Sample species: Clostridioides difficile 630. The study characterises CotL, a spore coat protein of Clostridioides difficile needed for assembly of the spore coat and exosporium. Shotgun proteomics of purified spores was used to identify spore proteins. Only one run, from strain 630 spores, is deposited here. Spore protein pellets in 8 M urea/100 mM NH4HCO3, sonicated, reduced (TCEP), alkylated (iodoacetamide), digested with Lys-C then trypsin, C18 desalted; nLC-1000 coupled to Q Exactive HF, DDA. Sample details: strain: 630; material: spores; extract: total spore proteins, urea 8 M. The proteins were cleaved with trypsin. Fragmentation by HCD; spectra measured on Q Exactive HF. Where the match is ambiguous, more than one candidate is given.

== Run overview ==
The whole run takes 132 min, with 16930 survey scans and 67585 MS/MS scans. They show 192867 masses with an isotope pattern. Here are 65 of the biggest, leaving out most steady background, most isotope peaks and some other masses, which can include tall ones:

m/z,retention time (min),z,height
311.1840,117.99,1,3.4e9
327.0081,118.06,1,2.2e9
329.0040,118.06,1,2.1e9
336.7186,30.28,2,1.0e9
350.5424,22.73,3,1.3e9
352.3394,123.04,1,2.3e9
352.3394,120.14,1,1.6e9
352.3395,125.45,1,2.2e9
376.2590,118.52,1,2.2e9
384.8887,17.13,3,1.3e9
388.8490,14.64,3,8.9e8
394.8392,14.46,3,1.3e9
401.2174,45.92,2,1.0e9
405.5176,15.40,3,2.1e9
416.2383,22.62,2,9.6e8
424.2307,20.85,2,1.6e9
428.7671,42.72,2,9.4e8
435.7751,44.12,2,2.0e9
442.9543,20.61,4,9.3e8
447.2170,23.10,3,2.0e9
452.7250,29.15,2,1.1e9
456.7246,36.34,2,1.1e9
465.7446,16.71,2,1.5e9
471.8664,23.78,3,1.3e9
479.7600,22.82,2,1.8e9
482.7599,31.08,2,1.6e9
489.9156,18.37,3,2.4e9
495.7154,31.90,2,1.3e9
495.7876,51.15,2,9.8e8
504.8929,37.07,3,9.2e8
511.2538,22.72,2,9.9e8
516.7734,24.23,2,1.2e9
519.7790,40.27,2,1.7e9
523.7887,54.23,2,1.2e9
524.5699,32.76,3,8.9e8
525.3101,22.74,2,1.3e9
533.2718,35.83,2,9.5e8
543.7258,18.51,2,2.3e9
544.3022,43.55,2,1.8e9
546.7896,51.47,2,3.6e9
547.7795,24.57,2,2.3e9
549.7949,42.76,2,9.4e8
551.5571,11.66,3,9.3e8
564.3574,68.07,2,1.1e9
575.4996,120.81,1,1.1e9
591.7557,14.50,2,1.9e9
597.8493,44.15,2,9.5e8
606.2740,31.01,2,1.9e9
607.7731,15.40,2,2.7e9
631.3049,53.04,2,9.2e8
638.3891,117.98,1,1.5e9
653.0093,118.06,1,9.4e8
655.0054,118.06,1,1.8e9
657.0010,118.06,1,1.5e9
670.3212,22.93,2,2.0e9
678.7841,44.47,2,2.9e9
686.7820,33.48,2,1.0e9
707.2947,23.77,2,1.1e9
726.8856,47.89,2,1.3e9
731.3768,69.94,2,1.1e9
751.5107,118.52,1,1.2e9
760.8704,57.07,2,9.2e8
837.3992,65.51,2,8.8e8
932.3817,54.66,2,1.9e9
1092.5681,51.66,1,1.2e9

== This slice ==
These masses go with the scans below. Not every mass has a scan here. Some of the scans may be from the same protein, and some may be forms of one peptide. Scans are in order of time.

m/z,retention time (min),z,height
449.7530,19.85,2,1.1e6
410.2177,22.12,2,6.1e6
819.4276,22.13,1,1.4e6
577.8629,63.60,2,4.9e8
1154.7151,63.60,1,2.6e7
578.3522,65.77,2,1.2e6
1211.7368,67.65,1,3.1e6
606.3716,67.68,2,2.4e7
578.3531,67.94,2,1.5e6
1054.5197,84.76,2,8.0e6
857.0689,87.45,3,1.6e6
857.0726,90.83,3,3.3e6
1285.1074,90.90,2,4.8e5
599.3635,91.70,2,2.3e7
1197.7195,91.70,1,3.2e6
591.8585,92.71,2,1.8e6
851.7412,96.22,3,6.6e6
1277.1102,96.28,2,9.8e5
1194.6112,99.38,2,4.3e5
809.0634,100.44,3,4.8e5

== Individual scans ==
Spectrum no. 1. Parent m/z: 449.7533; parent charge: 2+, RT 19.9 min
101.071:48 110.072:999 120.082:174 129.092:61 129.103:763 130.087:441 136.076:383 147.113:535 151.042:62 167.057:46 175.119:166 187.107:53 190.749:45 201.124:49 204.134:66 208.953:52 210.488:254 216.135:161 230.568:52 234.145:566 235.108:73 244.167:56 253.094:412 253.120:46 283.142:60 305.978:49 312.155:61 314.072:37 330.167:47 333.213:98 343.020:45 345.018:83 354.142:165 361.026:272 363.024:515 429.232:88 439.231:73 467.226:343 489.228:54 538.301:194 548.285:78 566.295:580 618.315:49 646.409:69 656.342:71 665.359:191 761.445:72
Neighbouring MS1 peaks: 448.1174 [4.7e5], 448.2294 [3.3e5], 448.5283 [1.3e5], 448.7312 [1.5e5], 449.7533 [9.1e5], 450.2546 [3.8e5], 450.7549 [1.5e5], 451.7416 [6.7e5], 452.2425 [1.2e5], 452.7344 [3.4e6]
Possible peptides:
- HDTLVVSK, probability 99%
Protein: Anaerobic nitric oxide reductase flavorubredoxin (FlRd) (FlavoRb) (norV, Q18B19)
Ion assignments:
101.071 48 ?
110.072 999 imm(H)
120.082 174 ?
129.092 61 ?
129.103 763 y1-H2O+
130.087 441 y1-NH3+
136.076 383 ?
147.113 535 y1+
151.042 62 ?
167.057 46 ?
175.119 166 ?
187.107 53 internal VS
190.749 45 ?
201.124 49 ?
204.134 66 ?
208.953 52 ?
210.488 254 ?
216.135 161 y2-H2O+
230.568 52 ?
234.145 566 y2+
235.108 73 ?
244.167 56 ?
253.094 412 b2+
253.120 46 ?
283.142 60 ?
305.978 49 ?
312.155 61 internal DTL-H2O
314.072 37 ?
330.167 47 internal DTL
333.213 98 y3+
343.020 45 ?
345.018 83 ?
354.142 165 b3+
361.026 272 ?
363.024 515 ?
429.232 88 internal DTLV
439.231 73 a4+
467.226 343 b4+
489.228 54 ?
538.301 194 a5+
548.285 78 b5-H2O+
566.295 580 b5+
618.315 49 ?
646.409 69 y6+
656.342 71 ?
665.359 191 b6+
761.445 72 y7+

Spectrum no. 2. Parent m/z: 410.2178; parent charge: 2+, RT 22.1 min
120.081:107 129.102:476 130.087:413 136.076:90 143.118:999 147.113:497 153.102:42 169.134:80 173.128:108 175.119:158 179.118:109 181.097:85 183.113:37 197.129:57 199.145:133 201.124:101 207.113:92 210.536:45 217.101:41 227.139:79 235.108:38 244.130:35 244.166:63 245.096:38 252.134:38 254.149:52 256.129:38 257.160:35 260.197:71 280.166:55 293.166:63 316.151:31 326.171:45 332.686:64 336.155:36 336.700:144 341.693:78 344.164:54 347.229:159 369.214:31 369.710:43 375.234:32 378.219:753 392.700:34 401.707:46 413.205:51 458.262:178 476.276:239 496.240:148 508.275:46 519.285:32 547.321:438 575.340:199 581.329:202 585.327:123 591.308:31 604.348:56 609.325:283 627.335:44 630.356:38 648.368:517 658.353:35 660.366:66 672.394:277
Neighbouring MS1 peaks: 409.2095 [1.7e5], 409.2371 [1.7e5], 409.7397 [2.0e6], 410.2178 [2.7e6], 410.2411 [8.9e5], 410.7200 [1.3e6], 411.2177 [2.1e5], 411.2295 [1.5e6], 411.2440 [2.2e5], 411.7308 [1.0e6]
Possible peptides:
- M(+15.99)PVESLK, probability 99%
Protein: Anaerobic nitric oxide reductase flavorubredoxin (FlRd) (FlavoRb) (norV, Q18B19)
Ion assignments:
120.081 107 ?
129.102 476 y1-H2O+
130.087 413 y1-NH3+
136.076 90 ?
143.118 999 ?
147.113 497 y1+
153.102 42 ?
169.134 80 ?
173.128 108 ?
175.119 158 ?
179.118 109 ?
181.097 85 b2-CH4SO+
183.113 37 ?
197.129 57 ?
199.145 133 ?
201.124 101 ?
207.113 92 ?
210.536 45 ?
217.101 41 a2+
227.139 79 ?
235.108 38 ?
244.130 35 ?
244.166 63 ?
245.096 38 b2+
252.134 38 ?
254.149 52 ?
256.129 38 ?
257.160 35 ?
260.197 71 y2+
280.166 55 b3-CH4SO+
293.166 63 ?
316.151 31 internal VES
326.171 45 internal PVE
332.686 64 ?
336.155 36 ?
336.700 144 y6++
341.693 78 ?
344.164 54 b3+
347.229 159 y3+
369.214 31 ?
369.710 43 ?
375.234 32 ?
378.219 753 precursor-CH4SO++
392.700 34 ?
401.707 46 precursor-NH3++
413.205 51 internal PVES
458.262 178 y4-H2O+
476.276 239 y4+
496.240 148 b5-CH4SO+
508.275 46 ?
519.285 32 ?
547.321 438 ?
575.340 199 y5+
581.329 202 ?
585.327 123 ?
591.308 31 ?
604.348 56 ?
609.325 283 b6-CH4SO+
627.335 44 ?
630.356 38 ?
648.368 517 ?
658.353 35 ?
660.366 66 ?
672.394 277 y6+

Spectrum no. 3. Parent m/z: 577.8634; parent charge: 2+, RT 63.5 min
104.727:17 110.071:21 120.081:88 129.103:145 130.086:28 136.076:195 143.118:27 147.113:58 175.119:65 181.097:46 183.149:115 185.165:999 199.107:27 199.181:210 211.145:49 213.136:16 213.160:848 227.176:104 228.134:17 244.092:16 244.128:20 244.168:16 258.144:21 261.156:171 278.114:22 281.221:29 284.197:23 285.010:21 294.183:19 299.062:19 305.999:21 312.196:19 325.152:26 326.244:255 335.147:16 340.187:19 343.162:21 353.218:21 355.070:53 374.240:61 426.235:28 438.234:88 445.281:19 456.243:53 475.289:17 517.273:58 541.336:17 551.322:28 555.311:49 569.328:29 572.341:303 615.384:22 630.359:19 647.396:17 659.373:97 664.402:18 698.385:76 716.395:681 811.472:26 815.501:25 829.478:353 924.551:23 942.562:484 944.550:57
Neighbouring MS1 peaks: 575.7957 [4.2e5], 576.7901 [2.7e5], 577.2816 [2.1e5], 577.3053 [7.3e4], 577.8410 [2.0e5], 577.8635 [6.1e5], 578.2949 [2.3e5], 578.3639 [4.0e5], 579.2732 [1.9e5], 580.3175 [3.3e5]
Possible peptides:
- VILLGSPTINK, probability 99%
Protein: Anaerobic nitric oxide reductase flavorubredoxin (FlRd) (FlavoRb) (norV, Q18B19)
Ion assignments:
104.727 17 ?
110.071 21 ?
120.081 88 ?
129.103 145 y1-H2O+
130.086 28 y1-NH3+
136.076 195 ?
143.118 27 ?
147.113 58 y1+
175.119 65 ?
181.097 46 internal PT-H2O
183.149 115 ?
185.165 999 a2+
199.107 27 internal PT
199.181 210 internal IL-CO
211.145 49 ?
213.136 16 ?
213.160 848 b2+
227.176 104 internal IL
228.134 17 internal IN
244.092 16 ?
244.128 20 y2-NH3+
244.168 16 ?
258.144 21 internal LGS
261.156 171 y2+
278.114 22 ?
281.221 29 ?
284.197 23 internal LLG
285.010 21 ?
294.183 19 ?
299.062 19 ?
305.999 21 ?
312.196 19 ?
325.152 26 ?
326.244 255 b3+
335.147 16 ?
340.187 19 ?
343.162 21 internal GSPT
353.218 21 ?
355.070 53 ?
374.240 61 y3+
426.235 28 internal PTIN
438.234 88 ?
445.281 19 ?
456.243 53 ?
475.289 17 y4+
517.273 58 ?
541.336 17 ?
551.322 28 ?
555.311 49 y5-NH3+
569.328 29 ?
572.341 303 y5+
615.384 22 ?
630.359 19 ?
647.396 17 ?
659.373 97 y6+
664.402 18 ?
698.385 76 y7-H2O+
716.395 681 y7+
811.472 26 y8-H2O+
815.501 25 ?
829.478 353 y8+
924.551 23 y9-H2O+
942.562 484 y9+
944.550 57 ?

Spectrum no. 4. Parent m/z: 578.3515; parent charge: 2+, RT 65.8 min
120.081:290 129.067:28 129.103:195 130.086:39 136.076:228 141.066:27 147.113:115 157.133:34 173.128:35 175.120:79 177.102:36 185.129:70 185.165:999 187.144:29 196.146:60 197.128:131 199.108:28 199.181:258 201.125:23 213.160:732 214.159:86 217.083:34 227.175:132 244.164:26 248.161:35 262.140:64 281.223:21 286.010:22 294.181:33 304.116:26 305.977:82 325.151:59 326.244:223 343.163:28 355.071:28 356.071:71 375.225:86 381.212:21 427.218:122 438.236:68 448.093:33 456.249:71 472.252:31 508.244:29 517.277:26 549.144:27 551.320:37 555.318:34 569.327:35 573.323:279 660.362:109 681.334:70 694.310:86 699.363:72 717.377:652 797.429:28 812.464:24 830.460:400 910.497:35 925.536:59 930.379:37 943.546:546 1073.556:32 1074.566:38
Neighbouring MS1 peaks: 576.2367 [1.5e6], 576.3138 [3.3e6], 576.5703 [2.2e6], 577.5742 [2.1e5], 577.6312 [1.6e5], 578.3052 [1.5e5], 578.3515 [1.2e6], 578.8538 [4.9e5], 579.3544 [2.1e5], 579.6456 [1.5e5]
Compared with scan 3, this peptide measures about 0.98 Da heavier. Recurring here: that scan's b2+, b3+ and y1+. Shifted by that mass: that scan's y3+ to 375.23, y5+ to 573.32, y6+ to 660.36, y7+ to 717.38, y8+ to 830.46.
Possible peptides:
- VILLGSPTIN(+0.98)K, probability 99%
Protein: Anaerobic nitric oxide reductase flavorubredoxin (FlRd) (FlavoRb) (norV, Q18B19)
Ion assignments:
120.081 290 ?
129.067 28 ?
129.103 195 y1-H2O+
130.086 39 y1-NH3+
136.076 228 ?
141.066 27 ?
147.113 115 y1+
157.133 34 ?
173.128 35 ?
175.120 79 ?
177.102 36 ?
185.129 70 ?
185.165 999 a2+
187.144 29 ?
196.146 60 ?
197.128 131 ?
199.108 28 internal PT
199.181 258 internal IL-CO
201.125 23 ?
213.160 732 b2+
214.159 86 ?
217.083 34 ?
227.175 132 internal IL
244.164 26 ?
248.161 35 ?
262.140 64 y2+
281.223 21 ?
286.010 22 ?
294.181 33 ?
304.116 26 ?
305.977 82 ?
325.151 59 ?
326.244 223 b3+
343.163 28 internal GSPT
355.071 28 ?
356.071 71 ?
375.225 86 y3+
381.212 21 ?
427.218 122 internal PTIN(+0.98)
438.236 68 ?
448.093 33 ?
456.249 71 ?
472.252 31 ?
508.244 29 ?
517.277 26 ?
549.144 27 ?
551.320 37 ?
555.318 34 y5-H2O+
569.327 35 ?
573.323 279 y5+
660.362 109 y6+
681.334 70 ?
694.310 86 ?
699.363 72 y7-H2O+
717.377 652 y7+
797.429 28 ?
812.464 24 ?
830.460 400 y8+
910.497 35 ?
925.536 59 y9-H2O+
930.379 37 ?
943.546 546 y9+
1073.556 32 ?
1074.566 38 ?

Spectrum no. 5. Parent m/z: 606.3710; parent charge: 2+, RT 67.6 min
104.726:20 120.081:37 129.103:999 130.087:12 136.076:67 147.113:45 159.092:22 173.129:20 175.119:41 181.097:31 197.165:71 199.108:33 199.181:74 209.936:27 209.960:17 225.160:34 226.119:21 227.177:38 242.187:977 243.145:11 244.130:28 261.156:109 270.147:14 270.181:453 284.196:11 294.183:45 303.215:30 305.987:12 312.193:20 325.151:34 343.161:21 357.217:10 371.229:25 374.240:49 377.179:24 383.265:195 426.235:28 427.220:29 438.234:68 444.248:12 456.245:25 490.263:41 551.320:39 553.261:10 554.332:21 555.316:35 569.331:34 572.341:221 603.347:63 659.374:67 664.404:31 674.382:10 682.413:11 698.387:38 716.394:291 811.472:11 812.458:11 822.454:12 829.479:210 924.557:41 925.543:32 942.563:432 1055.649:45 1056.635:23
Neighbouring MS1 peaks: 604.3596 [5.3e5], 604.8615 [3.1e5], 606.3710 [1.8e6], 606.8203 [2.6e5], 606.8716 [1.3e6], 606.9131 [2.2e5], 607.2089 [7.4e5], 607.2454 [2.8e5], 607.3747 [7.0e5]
Compared with scan 3, this peptide measures about 57.02 Da heavier. Recurring here: scan 3's y1+, y2+, y3+, y5+, y6+, y7+, y8+ and y9+. Moved by the same mass: that scan's b2+ to 270.18, b3+ to 383.27.
Possible peptides:
- (+57.02)-VILLGSPTINK, probability 85%
Protein: Anaerobic nitric oxide reductase flavorubredoxin (FlRd) (FlavoRb) (norV, Q18B19)
Ion assignments:
104.726 20 ?
120.081 37 ?
129.103 999 a1+
130.087 12 y1-NH3+
136.076 67 ?
147.113 45 y1+
159.092 22 ?
173.129 20 ?
175.119 41 ?
181.097 31 internal PT-H2O
197.165 71 ?
199.108 33 internal PT
199.181 74 internal IL-CO
209.936 27 ?
209.960 17 ?
225.160 34 ?
226.119 21 ?
227.177 38 internal IL
242.187 977 a2+
243.145 11 y2-H2O+
244.130 28 y2-NH3+
261.156 109 y2+
270.147 14 ?
270.181 453 b2+
284.196 11 internal LLG
294.183 45 internal PTI-H2O
303.215 30 ?
305.987 12 ?
312.193 20 internal PTI
325.151 34 ?
343.161 21 internal GSPT
357.217 10 y3-NH3+
371.229 25 internal LLGS
374.240 49 y3+
377.179 24 ?
383.265 195 b3+
426.235 28 internal PTIN
427.220 29 ?
438.234 68 ?
444.248 12 ?
456.245 25 ?
490.263 41 ?
551.320 39 ?
553.261 10 ?
554.332 21 y5-H2O+
555.316 35 y5-NH3+
569.331 34 ?
572.341 221 y5+
603.347 63 ?
659.374 67 y6+
664.404 31 ?
674.382 10 ?
682.413 11 ?
698.387 38 y7-H2O+
716.394 291 y7+
811.472 11 y8-H2O+
812.458 11 y8-NH3+
822.454 12 ?
829.479 210 y8+
924.557 41 y9-H2O+
925.543 32 y9-NH3+
942.563 432 y9+
1055.649 45 y10+
1056.635 23 ?

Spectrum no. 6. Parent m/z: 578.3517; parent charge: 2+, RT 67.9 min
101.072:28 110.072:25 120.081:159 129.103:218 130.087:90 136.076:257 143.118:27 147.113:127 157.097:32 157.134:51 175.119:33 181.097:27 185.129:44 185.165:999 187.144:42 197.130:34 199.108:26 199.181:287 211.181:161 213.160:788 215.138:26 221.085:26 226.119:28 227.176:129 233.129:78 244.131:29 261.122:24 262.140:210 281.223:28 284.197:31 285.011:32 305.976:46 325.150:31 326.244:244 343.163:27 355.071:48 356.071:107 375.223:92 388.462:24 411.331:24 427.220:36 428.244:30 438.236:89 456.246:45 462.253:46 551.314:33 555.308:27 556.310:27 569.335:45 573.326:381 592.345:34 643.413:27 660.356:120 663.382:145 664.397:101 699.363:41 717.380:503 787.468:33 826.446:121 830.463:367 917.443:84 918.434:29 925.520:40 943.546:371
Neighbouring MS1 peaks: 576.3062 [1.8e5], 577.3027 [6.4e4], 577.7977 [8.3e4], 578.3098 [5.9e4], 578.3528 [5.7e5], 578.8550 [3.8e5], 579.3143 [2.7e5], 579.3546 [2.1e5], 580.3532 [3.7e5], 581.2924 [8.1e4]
The same precursor as scan 4, but 2 min later. Shared peaks include that scan's y1+, y2+, y3+, y5+, y6+, y7+, y8+ and y9+.
Possible peptides:
- VILLGSPTIN(+0.98)K, probability 99%
Protein: Anaerobic nitric oxide reductase flavorubredoxin (FlRd) (FlavoRb) (norV, Q18B19)
Ion assignments:
101.072 28 ?
110.072 25 ?
120.081 159 ?
129.103 218 y1-H2O+
130.087 90 y1-NH3+
136.076 257 ?
143.118 27 ?
147.113 127 y1+
157.097 32 ?
157.134 51 ?
175.119 33 ?
181.097 27 internal PT-H2O
185.129 44 ?
185.165 999 a2+
187.144 42 internal TI-CO
197.130 34 internal TI-H2O
199.108 26 internal PT
199.181 287 internal IL-CO
211.181 161 ?
213.160 788 b2+
215.138 26 internal TI
221.085 26 ?
226.119 28 ?
227.176 129 internal IL
233.129 78 ?
244.131 29 y2-H2O+
261.122 24 ?
262.140 210 y2+
281.223 28 ?
284.197 31 internal LLG
285.011 32 ?
305.976 46 ?
325.150 31 ?
326.244 244 b3+
343.163 27 internal GSPT
355.071 48 ?
356.071 107 ?
375.223 92 y3+
388.462 24 ?
411.331 24 ?
427.220 36 internal PTIN(+0.98)
428.244 30 ?
438.236 89 ?
456.246 45 ?
462.253 46 ?
551.314 33 ?
555.308 27 ?
556.310 27 ?
569.335 45 ?
573.326 381 y5+
592.345 34 ?
643.413 27 ?
660.356 120 y6+
663.382 145 ?
664.397 101 ?
699.363 41 y7-H2O+
717.380 503 y7+
787.468 33 ?
826.446 121 ?
830.463 367 y8+
917.443 84 ?
918.434 29 ?
925.520 40 ?
943.546 371 y9+

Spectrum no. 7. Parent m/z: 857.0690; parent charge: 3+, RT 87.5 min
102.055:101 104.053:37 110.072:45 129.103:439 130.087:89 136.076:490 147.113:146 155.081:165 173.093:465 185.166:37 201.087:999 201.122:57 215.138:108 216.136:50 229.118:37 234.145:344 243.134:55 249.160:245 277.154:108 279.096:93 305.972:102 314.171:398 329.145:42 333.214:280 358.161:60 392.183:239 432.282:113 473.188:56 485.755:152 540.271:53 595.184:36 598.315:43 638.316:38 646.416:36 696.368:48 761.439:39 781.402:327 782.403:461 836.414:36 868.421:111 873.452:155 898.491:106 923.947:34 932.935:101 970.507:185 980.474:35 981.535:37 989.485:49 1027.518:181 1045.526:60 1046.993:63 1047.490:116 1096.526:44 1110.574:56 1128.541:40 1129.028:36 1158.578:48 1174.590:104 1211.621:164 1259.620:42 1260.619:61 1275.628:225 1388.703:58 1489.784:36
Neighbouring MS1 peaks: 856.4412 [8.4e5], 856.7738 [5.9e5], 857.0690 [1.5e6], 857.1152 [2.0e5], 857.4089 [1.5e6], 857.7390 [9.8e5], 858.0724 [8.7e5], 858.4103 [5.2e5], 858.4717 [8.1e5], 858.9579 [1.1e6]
Against scan 1, the neutral mass is about 1670.69 Da heavier. The peaks in common include scan 1's y1+, y2+, y3+, y6+ and y7+.
Possible peptides:
- AELYDLEDMTLTEM(+15.99)HDTLVVSK, probability 99%
Protein: Anaerobic nitric oxide reductase flavorubredoxin (FlRd) (FlavoRb) (norV, Q18B19)
Ion assignments:
102.055 101 imm(E)
104.053 37 imm(M)
110.072 45 imm(H)
129.103 439 y1-H2O+
130.087 89 y1-NH3+
136.076 490 imm(Y)
147.113 146 y1+
155.081 165 ?
173.093 465 a2+
185.166 37 ?
201.087 999 b2+
201.122 57 internal DL-CO
215.138 108 internal TL
216.136 50 y2-H2O+
229.118 37 internal DL
234.145 344 y2+
243.134 55 internal EL
249.160 245 internal LY-CO
277.154 108 internal LY
279.096 93 internal YD
305.972 102 ?
314.171 398 b3+
329.145 42 ?
333.214 280 y3+
358.161 60 internal DLE
392.183 239 internal LYD
432.282 113 y4+
473.188 56 internal DLED
485.755 152 ?
540.271 53 ?
595.184 36 ?
598.315 43 ?
638.316 38 y11++
646.416 36 y6+
696.368 48 ?
761.439 39 y7+
781.402 327 ?
782.403 461 ?
836.414 36 y15-CH4SO++
868.421 111 y15++
873.452 155 ?
898.491 106 y8+
923.947 34 y16-H2O++
932.935 101 y16++
970.507 185 ?
980.474 35 y17-H2O++
981.535 37 y9-CH4SO+
989.485 49 y17++
1027.518 181 y9-H2O+
1045.526 60 y9+
1046.993 63 y18++
1047.490 116 y18++ 13C
1096.526 44 y19-CH4SO++
1110.574 56 y10-CH4SO+
1128.541 40 y19++
1129.028 36 ?
1158.578 48 ?
1174.590 104 y10+
1211.621 164 y11-CH4SO+
1259.620 42 ?
1260.619 61 ?
1275.628 225 y11+
1388.703 58 y12+
1489.784 36 y13+

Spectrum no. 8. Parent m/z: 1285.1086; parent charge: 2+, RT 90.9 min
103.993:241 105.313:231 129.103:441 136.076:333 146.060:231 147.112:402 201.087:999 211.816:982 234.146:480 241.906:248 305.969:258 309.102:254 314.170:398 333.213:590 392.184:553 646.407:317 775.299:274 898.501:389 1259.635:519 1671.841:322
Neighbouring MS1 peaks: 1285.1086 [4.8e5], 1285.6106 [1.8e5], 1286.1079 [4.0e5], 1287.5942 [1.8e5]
The same neutral mass as scan 7, in a different charge state, but 3 min later. A modification may sit on another residue here, which would move the fragments between the two sites. Recurring here: that scan's b2+, b3+, y1+, y2+, y3+, y6+ and y8+.
Possible peptides:
- AELYDLEDM(+15.99)TLTEMHDTLVVSK, probability 90%
Protein: Anaerobic nitric oxide reductase flavorubredoxin (FlRd) (FlavoRb) (norV, Q18B19)
Ion assignments:
103.993 241 ?
105.313 231 ?
129.103 441 y1-H2O+
136.076 333 imm(Y)
146.060 231 ?
147.112 402 y1+
201.087 999 b2+
211.816 982 ?
234.146 480 y2+
241.906 248 ?
305.969 258 ?
309.102 254 ?
314.170 398 b3+
333.213 590 y3+
392.184 553 internal LYD
646.407 317 y6+
775.299 274 ?
898.501 389 y8+
1259.635 519 y11+
1671.841 322 ?

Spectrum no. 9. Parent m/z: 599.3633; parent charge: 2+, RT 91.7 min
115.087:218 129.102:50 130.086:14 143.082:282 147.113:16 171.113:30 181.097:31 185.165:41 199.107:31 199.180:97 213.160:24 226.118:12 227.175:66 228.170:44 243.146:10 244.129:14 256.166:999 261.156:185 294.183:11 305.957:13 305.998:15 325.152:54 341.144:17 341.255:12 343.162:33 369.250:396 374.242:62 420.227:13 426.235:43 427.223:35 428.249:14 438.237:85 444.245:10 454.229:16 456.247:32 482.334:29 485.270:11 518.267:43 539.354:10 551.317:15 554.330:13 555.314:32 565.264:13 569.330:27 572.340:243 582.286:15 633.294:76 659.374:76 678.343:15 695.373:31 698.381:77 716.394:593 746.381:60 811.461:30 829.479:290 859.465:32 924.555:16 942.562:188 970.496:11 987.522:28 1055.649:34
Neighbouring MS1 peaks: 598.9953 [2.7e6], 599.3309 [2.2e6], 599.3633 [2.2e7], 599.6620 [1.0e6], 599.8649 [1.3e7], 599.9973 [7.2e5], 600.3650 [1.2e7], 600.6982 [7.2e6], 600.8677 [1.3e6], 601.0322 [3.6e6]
Compared with scan 5, the neutral mass is about 14.02 Da lighter. Recurring here: scan 5's y2+, y3+, y5+, y6+, y7+, y8+, y9+ and y10+. Shifted by that mass: that scan's b2+ to 256.17, b3+ to 369.25.
Possible peptides:
- (+43.01)-VILLGSPTINK, probability 90%
Protein: Anaerobic nitric oxide reductase flavorubredoxin (FlRd) (FlavoRb) (norV, Q18B19)
Ion assignments:
115.087 218 a1+
129.102 50 y1-H2O+
130.086 14 y1-NH3+
143.082 282 b1+
147.113 16 y1+
171.113 30 internal LG
181.097 31 internal PT-H2O
185.165 41 ?
199.107 31 internal PT
199.180 97 internal IL-CO
213.160 24 ?
226.118 12 ?
227.175 66 internal IL
228.170 44 a2+
243.146 10 y2-H2O+
244.129 14 y2-NH3+
256.166 999 b2+
261.156 185 y2+
294.183 11 ?
305.957 13 ?
305.998 15 ?
325.152 54 ?
341.144 17 ?
341.255 12 a3+
343.162 33 internal GSPT
369.250 396 b3+
374.242 62 y3+
420.227 13 ?
426.235 43 internal PTIN
427.223 35 ?
428.249 14 ?
438.237 85 ?
444.245 10 ?
454.229 16 ?
456.247 32 ?
482.334 29 b4+
485.270 11 ?
518.267 43 ?
539.354 10 b5+
551.317 15 ?
554.330 13 y5-H2O+
555.314 32 y5-NH3+
565.264 13 ?
569.330 27 ?
572.340 243 y5+
582.286 15 ?
633.294 76 ?
659.374 76 y6+
678.343 15 ?
695.373 31 ?
698.381 77 y7-H2O+
716.394 593 y7+
746.381 60 ?
811.461 30 y8-H2O+
829.479 290 y8+
859.465 32 ?
924.555 16 y9-H2O+
942.562 188 y9+
970.496 11 ?
987.522 28 ?
1055.649 34 y10+

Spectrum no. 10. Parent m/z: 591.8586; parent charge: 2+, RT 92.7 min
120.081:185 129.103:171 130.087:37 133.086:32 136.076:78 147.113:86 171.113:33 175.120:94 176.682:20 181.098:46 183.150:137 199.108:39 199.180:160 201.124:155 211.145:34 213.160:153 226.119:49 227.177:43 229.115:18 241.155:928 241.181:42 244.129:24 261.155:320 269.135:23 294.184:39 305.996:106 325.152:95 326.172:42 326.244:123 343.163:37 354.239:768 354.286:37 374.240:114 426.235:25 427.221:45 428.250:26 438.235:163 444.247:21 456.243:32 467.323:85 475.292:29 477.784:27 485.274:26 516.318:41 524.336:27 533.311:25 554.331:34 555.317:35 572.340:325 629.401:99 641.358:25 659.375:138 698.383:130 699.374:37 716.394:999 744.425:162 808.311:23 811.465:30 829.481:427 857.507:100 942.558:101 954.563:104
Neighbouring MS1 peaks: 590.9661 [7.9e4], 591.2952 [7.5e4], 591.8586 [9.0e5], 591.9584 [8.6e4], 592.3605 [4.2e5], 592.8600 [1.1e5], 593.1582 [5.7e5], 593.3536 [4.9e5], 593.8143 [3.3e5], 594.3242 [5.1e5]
Compared with scan 3, this peptide measures about 27.99 Da heavier. Shared peaks include scan 3's y2+, y3+, y4+, y5+, y6+, y7+, y8+ and y9+. Shifted by that mass: scan 3's b2+ to 241.16, b3+ to 354.24.
Possible peptides:
- (+27.99)-VILLGSPTINK, probability 90%
Protein: Anaerobic nitric oxide reductase flavorubredoxin (FlRd) (FlavoRb) (norV, Q18B19)
Ion assignments:
120.081 185 ?
129.103 171 y1-H2O+
130.087 37 y1-NH3+
133.086 32 ?
136.076 78 ?
147.113 86 y1+
171.113 33 internal LG
175.120 94 ?
176.682 20 ?
181.098 46 internal PT-H2O
183.150 137 ?
199.108 39 internal PT
199.180 160 internal IL-CO
201.124 155 ?
211.145 34 ?
213.160 153 a2+
226.119 49 ?
227.177 43 internal IL
229.115 18 ?
241.155 928 b2+
241.181 42 ?
244.129 24 y2-NH3+
261.155 320 y2+
269.135 23 ?
294.184 39 ?
305.996 106 ?
325.152 95 ?
326.172 42 ?
326.244 123 a3+
343.163 37 internal GSPT
354.239 768 b3+
354.286 37 ?
374.240 114 y3+
426.235 25 internal PTIN
427.221 45 ?
428.250 26 ?
438.235 163 ?
444.247 21 ?
456.243 32 ?
467.323 85 b4+
475.292 29 y4+
477.784 27 ?
485.274 26 ?
516.318 41 ?
524.336 27 ?
533.311 25 ?
554.331 34 y5-H2O+
555.317 35 y5-NH3+
572.340 325 y5+
629.401 99 ?
641.358 25 y6-H2O+
659.375 138 y6+
698.383 130 y7-H2O+
699.374 37 y7-NH3+
716.394 999 y7+
744.425 162 ?
808.311 23 ?
811.465 30 y8-H2O+
829.481 427 y8+
857.507 100 ?
942.558 101 y9+
954.563 104 ?

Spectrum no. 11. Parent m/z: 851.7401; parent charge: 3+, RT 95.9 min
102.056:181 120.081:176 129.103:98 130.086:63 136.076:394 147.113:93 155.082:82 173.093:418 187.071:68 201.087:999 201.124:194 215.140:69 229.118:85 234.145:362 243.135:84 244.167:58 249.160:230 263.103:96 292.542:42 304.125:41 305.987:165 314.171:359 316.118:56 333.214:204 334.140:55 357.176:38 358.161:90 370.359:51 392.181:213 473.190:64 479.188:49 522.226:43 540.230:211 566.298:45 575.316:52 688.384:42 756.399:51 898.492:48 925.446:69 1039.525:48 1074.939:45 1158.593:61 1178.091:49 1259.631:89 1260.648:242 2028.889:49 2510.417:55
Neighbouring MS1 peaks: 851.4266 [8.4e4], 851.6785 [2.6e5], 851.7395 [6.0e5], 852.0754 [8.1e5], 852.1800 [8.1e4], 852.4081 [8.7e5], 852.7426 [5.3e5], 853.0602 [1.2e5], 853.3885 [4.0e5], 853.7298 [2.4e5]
Relative to scan 7, the neutral mass is about 15.99 Da lighter. The peaks in common include that scan's b2+, b3+, y1+, y2+, y3+ and y8+. Shifted by that mass: scan 7's y10+ to 1158.59, y11+ to 1259.63.
Possible peptides:
- AELYDLEDMTLTEMHDTLVVSK, probability 90%
Protein: Anaerobic nitric oxide reductase flavorubredoxin (FlRd) (FlavoRb) (norV, Q18B19)
Ion assignments:
102.056 181 imm(E)
120.081 176 ?
129.103 98 y1-H2O+
130.086 63 y1-NH3+
136.076 394 imm(Y)
147.113 93 y1+
155.082 82 ?
173.093 418 a2+
187.071 68 ?
201.087 999 b2+
201.124 194 internal DL-CO
215.140 69 internal TL
229.118 85 internal DL
234.145 362 y2+
243.135 84 internal EL
244.167 58 ?
249.160 230 ?
263.103 96 ?
292.542 42 ?
304.125 41 ?
305.987 165 ?
314.171 359 b3+
316.118 56 ?
333.214 204 y3+
334.140 55 ?
357.176 38 ?
358.161 90 internal DLE
370.359 51 ?
392.181 213 internal LYD
473.190 64 internal DLED
479.188 49 ?
522.226 43 ?
540.230 211 ?
566.298 45 ?
575.316 52 ?
688.384 42 ?
756.399 51 ?
898.492 48 y8+
925.446 69 ?
1039.525 48 ?
1074.939 45 ?
1158.593 61 y10+
1178.091 49 ?
1259.631 89 y11+
1260.648 242 ?
2028.889 49 ?
2510.417 55 ?

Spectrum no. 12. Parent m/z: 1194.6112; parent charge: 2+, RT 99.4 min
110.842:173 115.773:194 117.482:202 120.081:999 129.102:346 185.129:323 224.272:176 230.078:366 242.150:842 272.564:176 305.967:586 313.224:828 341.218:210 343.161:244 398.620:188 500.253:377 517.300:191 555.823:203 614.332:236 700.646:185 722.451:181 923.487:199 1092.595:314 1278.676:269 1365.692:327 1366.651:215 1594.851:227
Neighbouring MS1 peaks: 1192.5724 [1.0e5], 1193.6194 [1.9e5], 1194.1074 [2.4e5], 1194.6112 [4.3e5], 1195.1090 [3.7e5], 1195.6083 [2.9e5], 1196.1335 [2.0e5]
Possible peptides:
- IAGVFGSFGWSGEGITM(+15.99)AETLLK via the M+1 peak, probability 90%
Protein: Anaerobic nitric oxide reductase flavorubredoxin (FlRd) (FlavoRb) (norV, Q18B19)
Ion assignments:
110.842 173 ?
115.773 194 ?
117.482 202 ?
120.081 999 imm(F)
129.102 346 y1-H2O+
185.129 323 b2+
224.272 176 ?
230.078 366 ?
242.150 842 b3+
272.564 176 ?
305.967 586 ?
313.224 828 a4+
341.218 210 b4+
343.161 244 ?
398.620 188 ?
500.253 377 ?
517.300 191 ?
555.823 203 ?
614.332 236 b7-H2O+
700.646 185 ?
722.451 181 ?
923.487 199 ?
1092.595 314 y10+
1278.676 269 y12+
1365.692 327 y13+
1366.651 215 ?
1594.851 227 ?

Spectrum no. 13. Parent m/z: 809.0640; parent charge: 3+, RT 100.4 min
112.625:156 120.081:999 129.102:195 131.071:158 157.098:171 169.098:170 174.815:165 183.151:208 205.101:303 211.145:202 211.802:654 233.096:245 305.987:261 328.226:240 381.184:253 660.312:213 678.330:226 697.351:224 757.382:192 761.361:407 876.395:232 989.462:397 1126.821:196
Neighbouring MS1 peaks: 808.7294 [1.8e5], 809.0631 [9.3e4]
Possible peptides:
- TMVKPMWDLFSVIDPM(+15.99)ANQGK via the M+1 peak, probability 60%
Protein: Anaerobic nitric oxide reductase flavorubredoxin (FlRd) (FlavoRb) (norV, Q18B19), if the peptide is right
Ion assignments:
112.625 156 ?
120.081 999 imm(F)
129.102 195 y1-H2O+
131.071 158 ?
157.098 171 ?
169.098 170 ?
174.815 165 ?
183.151 208 ?
205.101 303 a2+
211.145 202 ?
211.802 654 ?
233.096 245 b2+
305.987 261 ?
328.226 240 ?
381.184 253 y7++
660.312 213 b11-NH3++
678.330 226 ?
697.351 224 ?
757.382 192 ?
761.361 407 y7+
876.395 232 y8+
989.462 397 b8+
1126.821 196 ?

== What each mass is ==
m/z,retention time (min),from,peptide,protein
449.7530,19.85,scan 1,HDTLVVSK,norV
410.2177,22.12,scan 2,M(+15.99)PVESLK,norV
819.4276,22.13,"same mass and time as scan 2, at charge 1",M(+15.99)PVESLK,norV
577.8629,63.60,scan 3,VILLGSPTINK,norV
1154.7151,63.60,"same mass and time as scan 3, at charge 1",VILLGSPTINK,norV
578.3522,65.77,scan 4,VILLGSPTIN(+0.98)K,norV
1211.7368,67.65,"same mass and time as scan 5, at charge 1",(+57.02)-VILLGSPTINK,norV
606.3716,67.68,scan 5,(+57.02)-VILLGSPTINK,norV
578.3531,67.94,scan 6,VILLGSPTIN(+0.98)K,norV
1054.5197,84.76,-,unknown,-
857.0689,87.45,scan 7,AELYDLEDMTLTEM(+15.99)HDTLVVSK,norV
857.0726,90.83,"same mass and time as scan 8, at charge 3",AELYDLEDM(+15.99)TLTEMHDTLVVSK,norV
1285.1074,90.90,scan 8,AELYDLEDM(+15.99)TLTEMHDTLVVSK,norV
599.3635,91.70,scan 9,(+43.01)-VILLGSPTINK,norV
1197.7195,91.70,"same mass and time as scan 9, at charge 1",(+43.01)-VILLGSPTINK,norV
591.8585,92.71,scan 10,(+27.99)-VILLGSPTINK,norV
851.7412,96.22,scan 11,AELYDLEDMTLTEMHDTLVVSK,norV
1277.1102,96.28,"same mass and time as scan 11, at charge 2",AELYDLEDMTLTEMHDTLVVSK,norV
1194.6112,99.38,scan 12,IAGVFGSFGWSGEGITM(+15.99)AETLLK via the M+1 peak,norV
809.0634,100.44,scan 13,TMVKPMWDLFSVIDPM(+15.99)ANQGK via the M+1 peak (uncertain),"norV, if the peptide is right"

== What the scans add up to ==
- Scans 1, 2, 3, 4, 5, 6, 7, 8, 9, 10, 11 and 12: 5 peptides of Anaerobic nitric oxide reductase flavorubredoxin (FlRd) (FlavoRb) (norV, Q18B19). These scans cover residues 284-316, 338-360 and 366-372 of its 397 residues. Scan 13 may belong here too.